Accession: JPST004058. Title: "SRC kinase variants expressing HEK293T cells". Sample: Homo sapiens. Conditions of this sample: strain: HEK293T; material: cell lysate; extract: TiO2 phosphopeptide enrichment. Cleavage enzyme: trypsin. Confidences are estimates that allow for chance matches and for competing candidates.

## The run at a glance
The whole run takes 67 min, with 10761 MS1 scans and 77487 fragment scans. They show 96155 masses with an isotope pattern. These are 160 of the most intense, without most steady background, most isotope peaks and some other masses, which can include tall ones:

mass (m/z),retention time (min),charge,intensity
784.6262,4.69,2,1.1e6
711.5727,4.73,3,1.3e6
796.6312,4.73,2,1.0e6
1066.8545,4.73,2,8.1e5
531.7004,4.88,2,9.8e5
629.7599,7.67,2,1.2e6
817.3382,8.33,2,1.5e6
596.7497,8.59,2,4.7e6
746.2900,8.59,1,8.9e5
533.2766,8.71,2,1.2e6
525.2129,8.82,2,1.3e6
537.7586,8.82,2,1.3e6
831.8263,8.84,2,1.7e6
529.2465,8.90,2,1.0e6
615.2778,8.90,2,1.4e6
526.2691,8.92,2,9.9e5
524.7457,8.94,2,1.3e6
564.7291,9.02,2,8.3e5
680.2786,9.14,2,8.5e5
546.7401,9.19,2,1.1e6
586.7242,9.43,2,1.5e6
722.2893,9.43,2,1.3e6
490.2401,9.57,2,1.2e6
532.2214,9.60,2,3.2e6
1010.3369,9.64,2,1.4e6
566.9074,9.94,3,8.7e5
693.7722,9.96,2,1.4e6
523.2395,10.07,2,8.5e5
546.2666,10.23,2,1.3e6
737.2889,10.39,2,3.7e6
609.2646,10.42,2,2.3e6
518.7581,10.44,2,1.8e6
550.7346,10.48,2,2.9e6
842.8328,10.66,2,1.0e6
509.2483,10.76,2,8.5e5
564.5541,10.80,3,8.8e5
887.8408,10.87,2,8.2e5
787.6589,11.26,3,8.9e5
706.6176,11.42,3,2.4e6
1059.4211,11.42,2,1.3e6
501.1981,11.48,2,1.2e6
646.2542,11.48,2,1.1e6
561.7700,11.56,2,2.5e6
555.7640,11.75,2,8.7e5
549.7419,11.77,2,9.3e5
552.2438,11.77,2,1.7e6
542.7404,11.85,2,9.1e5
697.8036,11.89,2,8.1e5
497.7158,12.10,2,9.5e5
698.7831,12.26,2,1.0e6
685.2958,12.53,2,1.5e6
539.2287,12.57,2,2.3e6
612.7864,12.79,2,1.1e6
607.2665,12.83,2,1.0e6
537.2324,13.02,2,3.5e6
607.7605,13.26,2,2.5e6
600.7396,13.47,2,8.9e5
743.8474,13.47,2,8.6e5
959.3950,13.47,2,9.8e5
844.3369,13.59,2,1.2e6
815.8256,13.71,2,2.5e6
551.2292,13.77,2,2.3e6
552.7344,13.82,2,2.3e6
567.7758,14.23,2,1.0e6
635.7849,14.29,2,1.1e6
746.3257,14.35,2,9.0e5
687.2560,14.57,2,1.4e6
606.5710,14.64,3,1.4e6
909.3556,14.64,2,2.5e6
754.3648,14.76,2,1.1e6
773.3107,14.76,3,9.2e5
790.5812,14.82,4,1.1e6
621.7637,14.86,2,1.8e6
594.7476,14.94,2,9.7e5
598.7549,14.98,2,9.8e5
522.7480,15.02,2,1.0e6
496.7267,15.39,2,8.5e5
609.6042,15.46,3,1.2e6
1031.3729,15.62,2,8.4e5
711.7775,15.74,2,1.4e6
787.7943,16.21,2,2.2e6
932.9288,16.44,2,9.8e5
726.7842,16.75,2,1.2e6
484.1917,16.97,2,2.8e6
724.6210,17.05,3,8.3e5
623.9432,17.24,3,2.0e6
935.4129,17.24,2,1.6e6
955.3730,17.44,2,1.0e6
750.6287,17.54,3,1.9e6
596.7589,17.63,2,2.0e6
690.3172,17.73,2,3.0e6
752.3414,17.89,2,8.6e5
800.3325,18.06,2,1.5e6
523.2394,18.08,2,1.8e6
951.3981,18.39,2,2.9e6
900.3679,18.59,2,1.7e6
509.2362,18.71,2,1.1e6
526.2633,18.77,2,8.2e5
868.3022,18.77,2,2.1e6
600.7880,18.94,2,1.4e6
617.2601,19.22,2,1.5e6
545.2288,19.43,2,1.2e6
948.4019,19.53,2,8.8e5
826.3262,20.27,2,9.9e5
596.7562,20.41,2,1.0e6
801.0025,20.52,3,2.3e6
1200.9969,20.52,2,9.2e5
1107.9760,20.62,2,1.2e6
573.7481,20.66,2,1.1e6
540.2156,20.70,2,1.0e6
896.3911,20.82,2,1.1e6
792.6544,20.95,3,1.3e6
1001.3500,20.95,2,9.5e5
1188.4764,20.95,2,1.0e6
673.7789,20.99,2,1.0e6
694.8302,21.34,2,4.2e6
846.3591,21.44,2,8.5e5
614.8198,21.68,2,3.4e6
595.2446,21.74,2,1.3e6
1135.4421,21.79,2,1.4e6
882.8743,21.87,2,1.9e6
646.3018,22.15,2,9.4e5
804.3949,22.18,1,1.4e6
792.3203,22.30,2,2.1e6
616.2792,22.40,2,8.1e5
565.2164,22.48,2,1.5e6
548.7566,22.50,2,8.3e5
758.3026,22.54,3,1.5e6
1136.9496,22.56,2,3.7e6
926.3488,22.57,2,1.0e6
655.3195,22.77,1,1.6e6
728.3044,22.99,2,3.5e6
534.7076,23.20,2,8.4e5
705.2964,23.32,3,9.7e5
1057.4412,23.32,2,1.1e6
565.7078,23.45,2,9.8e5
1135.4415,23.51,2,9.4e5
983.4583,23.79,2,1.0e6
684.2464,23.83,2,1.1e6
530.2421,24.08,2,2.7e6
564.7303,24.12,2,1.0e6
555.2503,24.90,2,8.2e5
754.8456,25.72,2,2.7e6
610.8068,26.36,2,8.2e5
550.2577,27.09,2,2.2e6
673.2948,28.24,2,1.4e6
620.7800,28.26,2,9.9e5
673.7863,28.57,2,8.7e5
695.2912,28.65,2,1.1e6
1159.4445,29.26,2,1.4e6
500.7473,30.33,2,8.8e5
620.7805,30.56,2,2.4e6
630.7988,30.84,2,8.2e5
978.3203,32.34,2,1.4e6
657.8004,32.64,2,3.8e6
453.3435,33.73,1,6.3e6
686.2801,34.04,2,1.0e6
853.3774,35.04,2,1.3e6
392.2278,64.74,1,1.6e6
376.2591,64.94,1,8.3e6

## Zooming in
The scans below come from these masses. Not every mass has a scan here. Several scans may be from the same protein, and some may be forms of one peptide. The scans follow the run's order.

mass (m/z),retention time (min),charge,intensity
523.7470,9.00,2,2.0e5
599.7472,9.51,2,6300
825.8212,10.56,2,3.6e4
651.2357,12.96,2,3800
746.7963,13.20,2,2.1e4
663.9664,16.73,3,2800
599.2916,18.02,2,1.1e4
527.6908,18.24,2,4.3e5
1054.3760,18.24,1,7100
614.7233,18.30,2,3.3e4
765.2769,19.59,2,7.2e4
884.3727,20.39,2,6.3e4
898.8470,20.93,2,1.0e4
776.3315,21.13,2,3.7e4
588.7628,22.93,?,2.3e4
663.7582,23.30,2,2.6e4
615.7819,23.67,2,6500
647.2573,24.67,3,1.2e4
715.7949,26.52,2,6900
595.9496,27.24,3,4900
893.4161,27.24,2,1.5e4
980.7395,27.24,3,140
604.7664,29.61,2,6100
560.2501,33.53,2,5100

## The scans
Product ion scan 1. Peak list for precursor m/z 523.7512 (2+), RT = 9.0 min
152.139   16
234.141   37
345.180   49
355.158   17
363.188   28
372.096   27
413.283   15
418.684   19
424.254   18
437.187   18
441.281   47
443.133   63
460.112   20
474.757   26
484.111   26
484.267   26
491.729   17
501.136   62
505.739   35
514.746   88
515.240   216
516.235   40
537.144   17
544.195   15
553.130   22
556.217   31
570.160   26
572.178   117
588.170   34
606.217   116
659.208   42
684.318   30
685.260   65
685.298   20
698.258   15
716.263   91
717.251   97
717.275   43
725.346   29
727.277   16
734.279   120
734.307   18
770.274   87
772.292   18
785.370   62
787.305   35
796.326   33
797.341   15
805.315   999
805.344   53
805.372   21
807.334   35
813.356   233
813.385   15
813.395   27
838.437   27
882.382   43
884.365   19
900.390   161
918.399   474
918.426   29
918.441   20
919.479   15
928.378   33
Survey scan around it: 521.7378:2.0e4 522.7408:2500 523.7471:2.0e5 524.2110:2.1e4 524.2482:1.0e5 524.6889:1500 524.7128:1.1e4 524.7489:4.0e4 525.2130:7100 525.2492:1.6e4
Fragment assignments: 234.141 is y2; 424.254 is b4-NH3; 441.281 is b4; 460.112 is internal EY(ph)S; 474.757 is p-H3PO4++; 501.136 is internal QEY(ph); 514.746 is p-H2O++; 515.240 is p-NH3++; 572.178 is internal AQEY(ph); 588.170 is internal QEY(ph)S; 606.217 is y4; 716.263 is y5-H2O; 717.251 is y5-NH3; 734.279 is y5; 787.305 is y6-H2O; 796.326 is b6-NH3; 805.315 is y6; 813.356 is b6; 882.382 is b7-H2O; 900.390 is b7; 918.399 is y7
Interpretation: KLAQEY(ph)SK (likely); alternatively KLAQY(ph)ESK (long shot)
The peaks leave doubt about the order of one residue pair.
From: Protein phosphatase 1 regulatory subunit 21 (PPP1R21, Q6ZMI0), if the peptide is right

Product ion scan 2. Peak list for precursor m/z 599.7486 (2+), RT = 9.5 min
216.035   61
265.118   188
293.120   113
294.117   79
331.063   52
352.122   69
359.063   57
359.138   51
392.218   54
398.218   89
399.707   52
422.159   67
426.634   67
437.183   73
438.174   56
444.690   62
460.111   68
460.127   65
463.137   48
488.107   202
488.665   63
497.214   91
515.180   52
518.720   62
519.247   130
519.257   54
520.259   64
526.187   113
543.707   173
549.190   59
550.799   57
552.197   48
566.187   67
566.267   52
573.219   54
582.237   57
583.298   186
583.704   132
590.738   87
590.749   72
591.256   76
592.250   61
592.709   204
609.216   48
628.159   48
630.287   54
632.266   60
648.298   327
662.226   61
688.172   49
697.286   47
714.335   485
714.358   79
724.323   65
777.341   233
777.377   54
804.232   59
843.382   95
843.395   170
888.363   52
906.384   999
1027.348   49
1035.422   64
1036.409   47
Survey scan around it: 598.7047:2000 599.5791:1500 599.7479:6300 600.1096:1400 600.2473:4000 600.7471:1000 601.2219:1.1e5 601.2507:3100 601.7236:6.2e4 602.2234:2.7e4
Fragment assignments: 265.118 is a2; 422.159 is b3; 444.690 is y7-H2O++; 519.257 is y4; 590.738 is p-H2O++; 630.287 is y5-H2O; 648.298 is y5; 662.226 is b5-H2O; 777.341 is y6; 888.363 is y7-H2O; 906.384 is y7; 1035.422 is y8
Interpretation: YEEEEEQSR (near certain)
From: FACT complex subunit SPT16 (SUPT16H, Q9Y5B9)

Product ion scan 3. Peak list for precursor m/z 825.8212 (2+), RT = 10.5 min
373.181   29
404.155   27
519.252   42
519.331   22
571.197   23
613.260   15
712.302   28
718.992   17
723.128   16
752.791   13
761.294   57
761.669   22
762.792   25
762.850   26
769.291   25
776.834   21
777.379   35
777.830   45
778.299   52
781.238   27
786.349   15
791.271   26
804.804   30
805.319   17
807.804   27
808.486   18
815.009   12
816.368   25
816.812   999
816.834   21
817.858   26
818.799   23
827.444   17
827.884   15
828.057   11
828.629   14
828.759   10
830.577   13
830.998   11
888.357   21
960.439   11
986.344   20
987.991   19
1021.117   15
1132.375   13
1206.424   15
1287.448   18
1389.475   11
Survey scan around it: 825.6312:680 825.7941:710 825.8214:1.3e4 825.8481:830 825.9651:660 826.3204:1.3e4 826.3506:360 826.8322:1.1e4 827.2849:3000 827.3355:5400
Fragment assignments: 373.181 is b3; 519.252 is y4; 761.294 is y11++; 816.812 is p-H2O++; 888.357 is y7-H2O; 1132.375 is b8; 1389.475 is b10
Interpretation: ESRY(ph)EEEEEQSR (toss-up); alternatively ES(ph)RYEEEEEQSR (long shot)
The site of the modification is ambiguous.
From: FACT complex subunit SPT16 (SUPT16H, Q9Y5B9)

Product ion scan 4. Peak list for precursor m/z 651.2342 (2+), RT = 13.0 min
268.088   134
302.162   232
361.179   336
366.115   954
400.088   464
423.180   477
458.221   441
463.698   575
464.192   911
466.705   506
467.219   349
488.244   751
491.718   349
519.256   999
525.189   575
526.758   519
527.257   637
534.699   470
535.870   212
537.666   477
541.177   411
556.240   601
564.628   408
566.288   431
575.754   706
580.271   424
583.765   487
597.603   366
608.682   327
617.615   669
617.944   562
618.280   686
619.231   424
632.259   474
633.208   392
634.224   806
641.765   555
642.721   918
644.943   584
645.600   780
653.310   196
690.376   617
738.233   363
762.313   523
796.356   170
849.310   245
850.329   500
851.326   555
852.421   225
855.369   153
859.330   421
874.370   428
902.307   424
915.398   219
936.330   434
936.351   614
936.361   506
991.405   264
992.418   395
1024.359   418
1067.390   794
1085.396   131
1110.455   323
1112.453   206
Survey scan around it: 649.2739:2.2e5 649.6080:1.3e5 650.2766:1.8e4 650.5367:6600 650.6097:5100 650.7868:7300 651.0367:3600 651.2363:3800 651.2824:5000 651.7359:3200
Fragment assignments: 361.179 is y3; 366.115 is b3; 519.256 is y5; 525.189 is y9-H2O++; 619.231 is p-CH4SO++; 642.721 is p-NH3++; 849.310 is y7; 936.351 is y8; 1067.390 is y9
Interpretation: SM(ox)MSSY(ph)SAADR (very likely)
From: Protein SON (SON, P18583)

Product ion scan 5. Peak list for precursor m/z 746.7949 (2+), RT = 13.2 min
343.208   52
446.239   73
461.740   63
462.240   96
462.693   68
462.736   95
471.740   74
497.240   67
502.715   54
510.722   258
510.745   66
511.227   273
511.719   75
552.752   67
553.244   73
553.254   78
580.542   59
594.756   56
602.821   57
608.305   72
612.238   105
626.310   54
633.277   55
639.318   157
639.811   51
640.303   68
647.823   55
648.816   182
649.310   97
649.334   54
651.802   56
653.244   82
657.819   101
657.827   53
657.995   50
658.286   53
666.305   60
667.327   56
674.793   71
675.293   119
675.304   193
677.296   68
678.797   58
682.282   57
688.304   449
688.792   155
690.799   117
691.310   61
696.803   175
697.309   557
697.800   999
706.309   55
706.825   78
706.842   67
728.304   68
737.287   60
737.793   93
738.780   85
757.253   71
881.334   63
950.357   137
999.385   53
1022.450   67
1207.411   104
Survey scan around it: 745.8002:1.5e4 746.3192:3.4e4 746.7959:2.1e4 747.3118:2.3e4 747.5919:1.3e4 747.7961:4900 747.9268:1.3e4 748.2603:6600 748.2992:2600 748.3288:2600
Fragment assignments: 511.719 is y9-H2O++; 612.238 is y5; 697.800 is p-H3PO4++; 737.793 is p-H2O++; 881.334 is b7; 950.357 is b8-H3PO4; 1207.411 is y10
Interpretation: RES(ph)EALDS(ph)PNSK (likely); alternatively RES(ph)EALDSPNS(ph)K (long shot)
The site of the modification is ambiguous.
From: Ataxin-1-like (ATXN1L, P0C7T5)

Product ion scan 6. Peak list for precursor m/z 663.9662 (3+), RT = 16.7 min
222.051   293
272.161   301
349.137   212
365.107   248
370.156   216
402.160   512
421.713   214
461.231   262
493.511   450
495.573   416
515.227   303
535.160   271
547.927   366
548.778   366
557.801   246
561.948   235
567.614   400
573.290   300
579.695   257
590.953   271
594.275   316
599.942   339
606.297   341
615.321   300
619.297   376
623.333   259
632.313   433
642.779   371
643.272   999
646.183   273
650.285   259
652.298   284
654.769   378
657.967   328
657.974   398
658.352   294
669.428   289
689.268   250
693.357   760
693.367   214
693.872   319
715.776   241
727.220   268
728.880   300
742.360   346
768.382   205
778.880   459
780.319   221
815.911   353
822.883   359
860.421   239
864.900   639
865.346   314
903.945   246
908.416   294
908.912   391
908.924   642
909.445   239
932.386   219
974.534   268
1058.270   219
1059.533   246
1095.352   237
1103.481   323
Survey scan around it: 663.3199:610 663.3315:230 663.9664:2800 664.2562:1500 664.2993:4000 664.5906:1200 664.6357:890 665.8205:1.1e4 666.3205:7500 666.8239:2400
Fragment assignments: 349.137 is b4; 623.333 is y11++; 657.967 is p-H2O+++; 669.428 is y5; 693.357 is y13-H3PO4++; 727.220 is b8-H2O; 728.880 is y14-H3PO4++; 742.360 is y13++; 815.911 is y16-H3PO4++; 864.900 is y16++; 908.416 is y17++; 908.912 is y17++ iso1
Interpretation: SSSSSAAS(ph)DTATSTQRPLR (likely)
From: RNA-binding protein 15 (RBM15, Q96T37), if the peptide is right

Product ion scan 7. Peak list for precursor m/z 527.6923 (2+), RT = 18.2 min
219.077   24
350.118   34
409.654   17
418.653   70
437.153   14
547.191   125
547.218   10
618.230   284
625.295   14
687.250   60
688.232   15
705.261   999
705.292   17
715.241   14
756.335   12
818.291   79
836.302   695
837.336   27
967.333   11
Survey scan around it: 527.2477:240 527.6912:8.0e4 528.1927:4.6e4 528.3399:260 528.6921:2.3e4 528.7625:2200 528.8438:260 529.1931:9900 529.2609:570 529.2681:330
Fragment assignments: 219.077 is b2; 350.118 is b3; 409.654 is y6-H2O++; 418.653 is y6++; 437.153 is b4; 547.191 is y3; 618.230 is y4; 687.250 is y5-H2O; 688.232 is y5-NH3; 705.261 is y5; 818.291 is y6-H2O; 836.302 is y6; 967.333 is y7
Interpretation: SMMSAY(ph)ER (near certain)
From: Protein SON (SON, P18583)

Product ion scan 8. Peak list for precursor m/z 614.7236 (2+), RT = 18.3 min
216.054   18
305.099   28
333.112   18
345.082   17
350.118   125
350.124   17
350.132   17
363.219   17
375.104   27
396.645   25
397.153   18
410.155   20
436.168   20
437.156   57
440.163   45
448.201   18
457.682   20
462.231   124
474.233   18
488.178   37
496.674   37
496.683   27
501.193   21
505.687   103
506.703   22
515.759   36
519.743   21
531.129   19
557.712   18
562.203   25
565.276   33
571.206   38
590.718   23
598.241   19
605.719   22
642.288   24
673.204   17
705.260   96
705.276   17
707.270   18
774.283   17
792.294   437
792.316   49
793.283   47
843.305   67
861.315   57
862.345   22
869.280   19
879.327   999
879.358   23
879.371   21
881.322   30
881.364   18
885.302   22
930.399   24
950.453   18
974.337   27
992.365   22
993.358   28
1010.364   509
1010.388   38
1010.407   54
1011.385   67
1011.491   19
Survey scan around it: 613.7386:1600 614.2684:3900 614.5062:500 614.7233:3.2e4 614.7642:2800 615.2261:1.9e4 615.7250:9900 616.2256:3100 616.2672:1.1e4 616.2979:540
Fragment assignments: 345.082 is internal Y(ph)T; 350.118 is b3; 396.645 is y6++; 437.156 is b4; 440.163 is y7++; 462.231 is y4; 496.683 is y8-H2O++; 505.687 is y8++; 562.203 is y9-H2O++; 571.206 is y9++; 605.719 is p-H2O++; 705.260 is y5; 774.283 is y6-H2O; 792.294 is y6; 861.315 is y7-H2O; 879.327 is y7; 992.365 is y8-H2O; 1010.364 is y8
Interpretation: SMMSSY(ph)TADR (near certain)
From: Protein SON (SON, P18583)

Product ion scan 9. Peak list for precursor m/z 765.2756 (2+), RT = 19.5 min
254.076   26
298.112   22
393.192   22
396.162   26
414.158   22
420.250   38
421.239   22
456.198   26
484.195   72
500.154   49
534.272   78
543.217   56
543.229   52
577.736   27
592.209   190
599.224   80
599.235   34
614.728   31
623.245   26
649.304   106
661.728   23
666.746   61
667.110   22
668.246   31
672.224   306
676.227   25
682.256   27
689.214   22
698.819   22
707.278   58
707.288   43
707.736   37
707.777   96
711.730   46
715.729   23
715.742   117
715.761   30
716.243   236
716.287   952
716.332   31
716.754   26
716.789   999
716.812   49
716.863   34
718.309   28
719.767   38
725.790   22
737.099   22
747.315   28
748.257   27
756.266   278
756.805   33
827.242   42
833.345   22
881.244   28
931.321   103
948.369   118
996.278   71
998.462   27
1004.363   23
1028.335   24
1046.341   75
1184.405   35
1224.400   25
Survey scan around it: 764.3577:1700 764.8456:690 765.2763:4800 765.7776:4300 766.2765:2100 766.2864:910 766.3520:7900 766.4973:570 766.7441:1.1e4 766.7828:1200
Fragment assignments: 484.195 is b4; 500.154 is internal SC(cam)HD; 534.272 is y4; 543.217 is y9-H3PO4++; 592.209 is y9++; 599.224 is b5; 623.245 is y10-H3PO4++; 649.304 is y5; 666.746 is y11-H3PO4++; 668.246 is b6-H3PO4; 672.224 is y10++; 715.742 is y11++; 716.287 is p-H3PO4++; 716.789 is p-H3PO4++ iso1; 756.266 is p-H2O++; 833.345 is y7-H3PO4; 881.244 is b7; 931.321 is y7; 948.369 is y8-H3PO4; 996.278 is b8; 1028.335 is y8-H2O; 1046.341 is y8; 1224.400 is b10
Interpretation: VSC(cam)HDS(ph)DDDIMR (near certain)
From: Nucleolar protein 8 (NOL8, Q76FK4)

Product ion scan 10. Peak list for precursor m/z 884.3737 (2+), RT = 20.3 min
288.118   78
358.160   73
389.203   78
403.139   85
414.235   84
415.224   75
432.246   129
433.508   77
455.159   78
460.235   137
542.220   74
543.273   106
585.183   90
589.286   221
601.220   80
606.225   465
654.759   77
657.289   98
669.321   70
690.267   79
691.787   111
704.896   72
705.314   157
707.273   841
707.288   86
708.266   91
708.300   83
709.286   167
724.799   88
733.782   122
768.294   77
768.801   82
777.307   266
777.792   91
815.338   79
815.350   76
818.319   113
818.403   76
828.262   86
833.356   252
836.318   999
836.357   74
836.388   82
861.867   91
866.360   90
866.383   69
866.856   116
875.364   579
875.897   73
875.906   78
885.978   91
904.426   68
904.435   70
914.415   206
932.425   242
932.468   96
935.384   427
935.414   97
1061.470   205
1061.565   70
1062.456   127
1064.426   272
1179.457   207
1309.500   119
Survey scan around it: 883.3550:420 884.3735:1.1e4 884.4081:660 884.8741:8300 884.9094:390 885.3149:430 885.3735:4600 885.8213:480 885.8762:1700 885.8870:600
Fragment assignments: 288.118 is internal SAE; 358.160 is internal EVE; 389.203 is b4; 432.246 is a5; 460.235 is b5; 589.286 is b6; 606.225 is y4; 654.759 is y10++; 690.267 is y11++; 707.273 is y5; 733.782 is y12++; 768.294 is y13-H2O++; 768.801 is y13-NH3++; 777.307 is y13++; 815.338 is b8-H2O; 818.319 is y6-H2O; 833.356 is b8; 836.318 is y6; 875.364 is p-H2O++; 904.426 is a9; 914.415 is b9-H2O; 932.425 is b9; 935.384 is y7; 1061.470 is b10; 1064.426 is y8; 1179.457 is y9
Interpretation: LTSSAEDEVETTY(ph)SR (near certain)
From: Probable helicase with zinc finger domain (HELZ, P42694)

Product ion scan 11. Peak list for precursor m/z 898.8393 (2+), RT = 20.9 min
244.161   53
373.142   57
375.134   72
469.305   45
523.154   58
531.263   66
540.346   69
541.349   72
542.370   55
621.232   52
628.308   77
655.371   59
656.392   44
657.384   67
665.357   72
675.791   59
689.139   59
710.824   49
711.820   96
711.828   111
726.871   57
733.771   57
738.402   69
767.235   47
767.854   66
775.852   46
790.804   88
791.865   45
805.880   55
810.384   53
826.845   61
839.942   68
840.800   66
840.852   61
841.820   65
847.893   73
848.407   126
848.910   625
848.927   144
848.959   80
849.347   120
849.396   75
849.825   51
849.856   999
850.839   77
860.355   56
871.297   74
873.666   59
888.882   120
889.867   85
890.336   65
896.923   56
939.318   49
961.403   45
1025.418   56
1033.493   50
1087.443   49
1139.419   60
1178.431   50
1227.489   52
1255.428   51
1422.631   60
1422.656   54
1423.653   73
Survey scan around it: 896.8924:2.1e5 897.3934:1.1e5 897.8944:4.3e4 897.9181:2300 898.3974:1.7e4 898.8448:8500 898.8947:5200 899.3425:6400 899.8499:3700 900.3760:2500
Fragment assignments: 790.804 is y13++; 849.856 is p-H3PO4++; 890.336 is p-NH3++; 939.318 is b9-H3PO4
Interpretation: SESARGS(ph)DS(ph)EDEVLR (long shot); alternatively SES(ph)ARGSDS(ph)EDEVLR (long shot); alternatively SES(ph)ARGS(ph)DSEDEVLR (long shot)
The site of the modification is ambiguous.
From: RNA polymerase-associated protein LEO1 (LEO1, Q8WVC0), if the peptide is right

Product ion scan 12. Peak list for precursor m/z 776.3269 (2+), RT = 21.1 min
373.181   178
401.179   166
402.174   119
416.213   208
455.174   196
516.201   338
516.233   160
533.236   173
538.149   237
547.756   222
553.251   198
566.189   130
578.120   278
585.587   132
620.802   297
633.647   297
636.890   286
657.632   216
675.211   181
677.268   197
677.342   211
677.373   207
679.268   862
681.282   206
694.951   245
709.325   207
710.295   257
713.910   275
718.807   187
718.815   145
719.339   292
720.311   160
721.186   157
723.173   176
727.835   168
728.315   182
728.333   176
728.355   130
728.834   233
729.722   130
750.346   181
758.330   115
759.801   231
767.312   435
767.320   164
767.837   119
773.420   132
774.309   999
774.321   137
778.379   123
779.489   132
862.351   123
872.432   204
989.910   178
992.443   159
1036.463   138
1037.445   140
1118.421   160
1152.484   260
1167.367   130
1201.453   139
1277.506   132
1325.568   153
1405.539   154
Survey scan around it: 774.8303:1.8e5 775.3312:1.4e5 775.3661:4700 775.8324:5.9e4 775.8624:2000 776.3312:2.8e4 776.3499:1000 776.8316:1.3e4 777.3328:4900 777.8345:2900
Fragment assignments: 373.181 is a3; 401.179 is b3; 416.213 is y4-H2O; 516.201 is b4; 677.268 is y5; 679.268 is b5; 710.295 is y11-NH3++; 718.807 is y11++; 767.320 is p-H2O++; 774.309 is y6; 1118.421 is b8; 1201.453 is b9-H2O; 1405.539 is b11
Interpretation: DREDYVPY(ph)TGEK (near certain)
From: Tropomodulin-3 (TMOD3, Q9NYL9)

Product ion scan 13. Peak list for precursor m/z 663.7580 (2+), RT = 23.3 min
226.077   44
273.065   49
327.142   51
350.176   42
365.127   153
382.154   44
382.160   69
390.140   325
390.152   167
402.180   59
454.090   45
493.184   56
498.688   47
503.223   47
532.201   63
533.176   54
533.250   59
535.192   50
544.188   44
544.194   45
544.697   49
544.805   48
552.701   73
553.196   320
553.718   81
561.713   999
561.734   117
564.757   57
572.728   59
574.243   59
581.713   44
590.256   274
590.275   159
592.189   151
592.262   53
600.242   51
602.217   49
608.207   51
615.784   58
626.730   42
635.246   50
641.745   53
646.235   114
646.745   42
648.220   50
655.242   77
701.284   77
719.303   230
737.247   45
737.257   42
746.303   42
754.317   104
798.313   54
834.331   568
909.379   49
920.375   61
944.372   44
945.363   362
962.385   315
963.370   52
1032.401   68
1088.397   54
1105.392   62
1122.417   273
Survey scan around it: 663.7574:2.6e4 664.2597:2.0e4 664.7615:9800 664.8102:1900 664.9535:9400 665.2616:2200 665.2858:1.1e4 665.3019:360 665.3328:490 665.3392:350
Fragment assignments: 365.127 is b3; 390.140 is y2; 493.184 is b4; 503.223 is y3; 552.701 is y8-H2O++; 553.196 is y8-NH3++; 561.713 is y8++; 590.256 is y4; 608.207 is b5; 626.730 is y9-NH3++; 635.246 is y9++; 655.242 is p-NH3++; 701.284 is y5-H2O; 719.303 is y5; 737.257 is b6; 834.331 is y6; 944.372 is y7-H2O; 945.363 is y7-NH3; 962.385 is y7; 1105.392 is y8-NH3; 1122.417 is y8
Interpretation: GFC(cam)QDESIY(ph)K (near certain)
From: DNA topoisomerase 2-binding protein 1 (TOPBP1, Q92547)

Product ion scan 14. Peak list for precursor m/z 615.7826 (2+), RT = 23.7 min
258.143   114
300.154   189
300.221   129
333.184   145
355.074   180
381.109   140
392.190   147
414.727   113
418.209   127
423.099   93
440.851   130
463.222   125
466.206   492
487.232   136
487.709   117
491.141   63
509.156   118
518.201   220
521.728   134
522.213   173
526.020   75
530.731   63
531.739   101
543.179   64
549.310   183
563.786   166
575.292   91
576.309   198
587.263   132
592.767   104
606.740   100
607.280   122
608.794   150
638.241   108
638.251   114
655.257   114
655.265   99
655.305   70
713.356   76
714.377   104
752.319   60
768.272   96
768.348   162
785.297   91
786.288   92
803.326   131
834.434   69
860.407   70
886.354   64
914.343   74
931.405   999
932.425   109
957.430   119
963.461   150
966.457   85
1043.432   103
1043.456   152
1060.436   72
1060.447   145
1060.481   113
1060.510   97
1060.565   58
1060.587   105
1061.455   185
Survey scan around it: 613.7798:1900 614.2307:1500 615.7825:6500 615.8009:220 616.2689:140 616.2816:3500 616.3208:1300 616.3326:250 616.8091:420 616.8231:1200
Fragment assignments: 258.143 is y2-NH3; 300.154 is b3; 463.222 is b4; 466.206 is y6++; 509.156 is internal HY(ph)Q; 518.201 is y3; 521.728 is y7-H2O++; 522.213 is y7-NH3++; 530.731 is y7++; 576.309 is b5; 587.263 is y8++; 607.280 is p-NH3++; 638.241 is y4-NH3; 655.257 is y4; 713.356 is b6; 768.348 is y5; 931.405 is y6; 1043.432 is y7-NH3; 1060.447 is y7
Interpretation: GIEYLHY(ph)QK (near certain)
From: Calcium/calmodulin-dependent protein kinase kinase 2 (CAMKK2, Q96RR4)

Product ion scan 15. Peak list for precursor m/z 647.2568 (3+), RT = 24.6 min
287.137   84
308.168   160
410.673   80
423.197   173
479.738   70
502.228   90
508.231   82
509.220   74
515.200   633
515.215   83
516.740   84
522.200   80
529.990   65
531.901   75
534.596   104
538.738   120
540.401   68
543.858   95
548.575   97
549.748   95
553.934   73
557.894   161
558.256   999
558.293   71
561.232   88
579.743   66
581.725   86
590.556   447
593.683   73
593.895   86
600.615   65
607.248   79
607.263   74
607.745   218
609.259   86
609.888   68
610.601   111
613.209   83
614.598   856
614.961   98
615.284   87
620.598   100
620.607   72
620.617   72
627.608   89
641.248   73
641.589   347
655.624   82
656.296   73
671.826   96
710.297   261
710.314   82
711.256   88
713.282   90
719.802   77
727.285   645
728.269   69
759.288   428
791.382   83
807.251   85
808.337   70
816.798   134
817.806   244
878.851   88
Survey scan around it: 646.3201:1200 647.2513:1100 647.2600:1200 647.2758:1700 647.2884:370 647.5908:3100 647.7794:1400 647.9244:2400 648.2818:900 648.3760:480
Fragment assignments: 308.168 is b3; 423.197 is b4; 508.231 is b8-NH3++; 515.200 is y3; 516.740 is b8++; 558.256 is b9-H3PO4++; 590.556 is y12+++; 607.248 is b9++; 613.209 is y4-NH3; 614.598 is p-H3PO4+++; 641.248 is p-H2O+++; 641.589 is p-NH3+++; 710.297 is y10-H3PO4++; 713.282 is b11++; 727.285 is y5; 759.288 is y10++; 816.798 is y11++
Interpretation: LGHDPY(ph)RLT(ph)PDPY(ph)R (likely)
From: Protein SON (SON, P18583), if the peptide is right

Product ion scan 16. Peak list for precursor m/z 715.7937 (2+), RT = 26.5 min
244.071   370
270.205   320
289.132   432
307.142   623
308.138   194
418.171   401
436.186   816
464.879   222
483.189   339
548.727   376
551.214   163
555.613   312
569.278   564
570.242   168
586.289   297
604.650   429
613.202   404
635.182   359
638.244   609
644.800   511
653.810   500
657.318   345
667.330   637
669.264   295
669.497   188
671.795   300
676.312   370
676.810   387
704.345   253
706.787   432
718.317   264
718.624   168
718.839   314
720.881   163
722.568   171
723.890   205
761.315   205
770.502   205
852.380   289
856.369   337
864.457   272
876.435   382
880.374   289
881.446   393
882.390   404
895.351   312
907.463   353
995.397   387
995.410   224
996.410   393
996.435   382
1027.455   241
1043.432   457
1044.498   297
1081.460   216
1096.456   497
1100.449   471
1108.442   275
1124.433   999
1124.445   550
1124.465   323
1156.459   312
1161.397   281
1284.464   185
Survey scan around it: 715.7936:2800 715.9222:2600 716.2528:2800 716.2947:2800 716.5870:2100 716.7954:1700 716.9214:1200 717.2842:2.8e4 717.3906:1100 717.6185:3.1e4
Fragment assignments: 289.132 is y2-H2O; 307.142 is y2; 418.171 is y3-H2O; 436.186 is y3; 551.214 is y4; 570.242 is b4; 706.787 is p-H2O++; 852.380 is a6; 880.374 is b6; 995.397 is b7; 1124.445 is b8; 1161.397 is y8; 1284.464 is b9
Interpretation: RIY(ph)GFYDEC(cam)K (very likely); alternatively RIYGFY(ph)DEC(cam)K (long shot)
The site of the modification is ambiguous.
From: Serine/threonine-protein phosphatase PP1-alpha catalytic subunit (PPP1CA, P62136) (or a close relative)

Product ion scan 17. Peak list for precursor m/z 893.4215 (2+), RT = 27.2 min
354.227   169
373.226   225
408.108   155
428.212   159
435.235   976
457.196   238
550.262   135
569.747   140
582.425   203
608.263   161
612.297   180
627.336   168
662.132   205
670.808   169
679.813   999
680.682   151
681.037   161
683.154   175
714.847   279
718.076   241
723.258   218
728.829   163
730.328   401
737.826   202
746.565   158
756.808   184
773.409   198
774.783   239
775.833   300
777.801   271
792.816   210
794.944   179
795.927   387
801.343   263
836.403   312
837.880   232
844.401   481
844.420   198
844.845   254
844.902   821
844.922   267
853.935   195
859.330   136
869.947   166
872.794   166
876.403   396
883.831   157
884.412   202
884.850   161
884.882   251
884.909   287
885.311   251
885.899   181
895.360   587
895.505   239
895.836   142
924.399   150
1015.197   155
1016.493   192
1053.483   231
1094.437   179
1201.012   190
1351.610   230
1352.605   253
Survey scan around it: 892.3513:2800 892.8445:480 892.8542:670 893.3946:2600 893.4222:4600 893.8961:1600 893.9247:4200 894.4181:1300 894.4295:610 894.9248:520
Fragment assignments: 428.212 is b4; 435.235 is y3; 550.262 is y4; 670.808 is y10-H2O++; 679.813 is y10++; 728.829 is y11-NH3++; 844.420 is p-H3PO4++; 844.922 is p-H3PO4++ iso1; 884.412 is p-H2O++; 884.909 is p-NH3++; 924.399 is b7; 1351.610 is b11; 1352.605 is b11 iso1
Interpretation: LAQDPY(ph)RLAQDPYR (very likely)
From: Protein SON (SON, P18583)

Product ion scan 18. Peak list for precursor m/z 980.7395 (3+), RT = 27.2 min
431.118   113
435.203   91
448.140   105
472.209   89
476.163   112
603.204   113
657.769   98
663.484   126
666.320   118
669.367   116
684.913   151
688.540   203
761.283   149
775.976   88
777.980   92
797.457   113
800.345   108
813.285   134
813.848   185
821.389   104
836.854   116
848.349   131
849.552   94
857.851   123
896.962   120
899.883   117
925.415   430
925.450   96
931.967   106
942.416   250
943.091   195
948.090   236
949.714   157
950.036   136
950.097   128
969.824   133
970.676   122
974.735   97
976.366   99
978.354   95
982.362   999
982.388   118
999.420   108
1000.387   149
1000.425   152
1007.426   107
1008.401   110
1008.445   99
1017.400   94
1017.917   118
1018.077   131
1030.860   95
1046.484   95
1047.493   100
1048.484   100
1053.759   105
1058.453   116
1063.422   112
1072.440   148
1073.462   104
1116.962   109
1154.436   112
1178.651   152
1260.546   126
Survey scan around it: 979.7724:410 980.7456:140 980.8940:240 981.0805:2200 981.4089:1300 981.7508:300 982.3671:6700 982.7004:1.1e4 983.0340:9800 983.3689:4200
Fragment assignments: 435.203 is y3; 657.769 is y11++; 813.848 is b14++; 821.389 is y7; 848.349 is b15-H2O++; 925.415 is b8; 948.090 is p-H3PO4+++; 974.735 is p-H2O+++; 999.420 is y17-H2O++; 1008.401 is y17++; 1046.484 is y9; 1047.493 is y9 iso1; 1063.422 is y18-H2O++; 1072.440 is y18++
Interpretation: RISSS(ph)SVQPC(cam)SEEVST(ph)PQDSLAQC(cam)K (long shot); alternatively RISS(ph)SSVQPC(cam)SEEVST(ph)PQDSLAQC(cam)K (long shot); alternatively RIS(ph)SSSVQPC(cam)SEEVST(ph)PQDSLAQC(cam)K (long shot); alternatively RISSSS(ph)VQPC(cam)SEEVST(ph)PQDSLAQC(cam)K (long shot)
The site of the modification is ambiguous.
From: Probable helicase with zinc finger domain (HELZ, P42694), if the peptide is right

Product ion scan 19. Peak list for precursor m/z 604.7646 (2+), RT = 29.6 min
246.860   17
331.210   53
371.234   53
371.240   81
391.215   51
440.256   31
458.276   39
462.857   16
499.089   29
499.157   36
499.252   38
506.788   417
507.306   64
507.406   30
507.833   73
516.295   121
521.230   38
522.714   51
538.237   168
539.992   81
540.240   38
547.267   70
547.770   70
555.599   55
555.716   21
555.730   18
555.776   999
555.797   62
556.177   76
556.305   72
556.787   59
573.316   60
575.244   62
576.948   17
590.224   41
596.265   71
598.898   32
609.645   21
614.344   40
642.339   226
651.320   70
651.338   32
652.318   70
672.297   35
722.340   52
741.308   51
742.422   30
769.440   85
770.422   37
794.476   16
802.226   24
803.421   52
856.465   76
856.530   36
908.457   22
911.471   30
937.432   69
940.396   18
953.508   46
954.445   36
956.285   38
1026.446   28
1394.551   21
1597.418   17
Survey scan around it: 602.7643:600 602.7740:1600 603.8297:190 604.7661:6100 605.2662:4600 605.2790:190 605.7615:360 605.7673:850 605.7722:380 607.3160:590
Fragment assignments: 371.240 is y3; 391.215 is b3; 440.256 is y4-H3PO4; 538.237 is y4; 555.776 is p-H3PO4++; 573.316 is b5-H3PO4; 651.320 is y5; 954.445 is y8-H3PO4
Interpretation: RSFS(ph)IS(ph)PVR (likely); alternatively RS(ph)FSIS(ph)PVR (long shot)
The site of the modification is ambiguous.
From: Protein SON (SON, P18583)

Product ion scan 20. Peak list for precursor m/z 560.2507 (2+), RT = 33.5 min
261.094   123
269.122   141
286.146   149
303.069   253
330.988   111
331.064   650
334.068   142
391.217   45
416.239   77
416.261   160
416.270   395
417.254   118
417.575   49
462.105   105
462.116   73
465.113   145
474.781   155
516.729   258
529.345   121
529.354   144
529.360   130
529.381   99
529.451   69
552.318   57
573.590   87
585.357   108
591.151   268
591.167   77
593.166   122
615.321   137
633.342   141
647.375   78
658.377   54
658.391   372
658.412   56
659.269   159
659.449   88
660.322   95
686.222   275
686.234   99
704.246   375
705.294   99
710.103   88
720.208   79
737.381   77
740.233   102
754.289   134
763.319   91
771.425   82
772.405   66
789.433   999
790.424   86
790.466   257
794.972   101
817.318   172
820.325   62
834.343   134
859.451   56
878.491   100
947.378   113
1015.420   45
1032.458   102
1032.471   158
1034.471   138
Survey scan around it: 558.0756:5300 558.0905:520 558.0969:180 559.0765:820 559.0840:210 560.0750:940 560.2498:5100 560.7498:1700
Fragment assignments: 286.146 is y2-NH3; 303.069 is a2; 331.064 is b2; 416.261 is y3; 462.105 is b3; 516.729 is y7++; 529.345 is y4; 591.151 is b4; 658.391 is y5; 686.222 is b5-H2O; 704.246 is b5; 771.425 is y6-H2O; 772.405 is y6-NH3; 789.433 is y6; 817.318 is b6; 1015.420 is y7-NH3; 1032.458 is y7
Interpretation: SY(ph)MELLQR (near certain)
From: Protein CIP2A (CIP2A, Q8TCG1)

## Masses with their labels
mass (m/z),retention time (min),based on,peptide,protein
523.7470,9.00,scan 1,KLAQEY(ph)SK (uncertain),"PPP1R21, if the peptide is right"
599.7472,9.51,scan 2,YEEEEEQSR,SUPT16H
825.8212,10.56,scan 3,ESRY(ph)EEEEEQSR (site uncertain),SUPT16H
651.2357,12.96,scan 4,SM(ox)MSSY(ph)SAADR,SON
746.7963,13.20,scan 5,RES(ph)EALDS(ph)PNSK (site uncertain),ATXN1L
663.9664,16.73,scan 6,SSSSSAAS(ph)DTATSTQRPLR (uncertain),"RBM15, if the peptide is right"
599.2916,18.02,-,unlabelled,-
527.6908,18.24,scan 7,SMMSAY(ph)ER,SON
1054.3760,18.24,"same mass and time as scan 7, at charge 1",SMMSAY(ph)ER,SON
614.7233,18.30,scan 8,SMMSSY(ph)TADR,SON
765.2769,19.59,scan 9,VSC(cam)HDS(ph)DDDIMR,NOL8
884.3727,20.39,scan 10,LTSSAEDEVETTY(ph)SR,HELZ
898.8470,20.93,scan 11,SESARGS(ph)DS(ph)EDEVLR (only a guess),"LEO1, if the peptide is right"
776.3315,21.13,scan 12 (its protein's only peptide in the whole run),DREDYVPY(ph)TGEK,TMOD3 (rests on one peptide)
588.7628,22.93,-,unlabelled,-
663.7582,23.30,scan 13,GFC(cam)QDESIY(ph)K,TOPBP1
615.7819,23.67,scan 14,GIEYLHY(ph)QK,CAMKK2
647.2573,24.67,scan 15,LGHDPY(ph)RLT(ph)PDPY(ph)R (uncertain),"SON, if the peptide is right"
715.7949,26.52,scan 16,RIY(ph)GFYDEC(cam)K (site uncertain),PPP1CA (or a close relative)
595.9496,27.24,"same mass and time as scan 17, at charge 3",LAQDPY(ph)RLAQDPYR,SON
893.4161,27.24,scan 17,LAQDPY(ph)RLAQDPYR,SON
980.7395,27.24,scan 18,RISSS(ph)SVQPC(cam)SEEVST(ph)PQDSLAQC(cam)K (only a guess),"HELZ, if the peptide is right"
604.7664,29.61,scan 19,RSFS(ph)IS(ph)PVR (site uncertain),SON
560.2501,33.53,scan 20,SY(ph)MELLQR,CIP2A

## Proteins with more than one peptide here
- Scans 2 and 3: 2 peptides of FACT complex subunit SPT16 (SUPT16H, Q9Y5B9). These scans cover residues 1003-1014 of its 1047 residues.
- Scans 4, 7, 8, 17 and 19: 5 peptides of Protein SON (SON, P18583). These scans cover residues 916-929, 1032-1039, 1091-1101, 1113-1122 and 2008-2016 of its 2426 residues. Scan 15 may belong here too.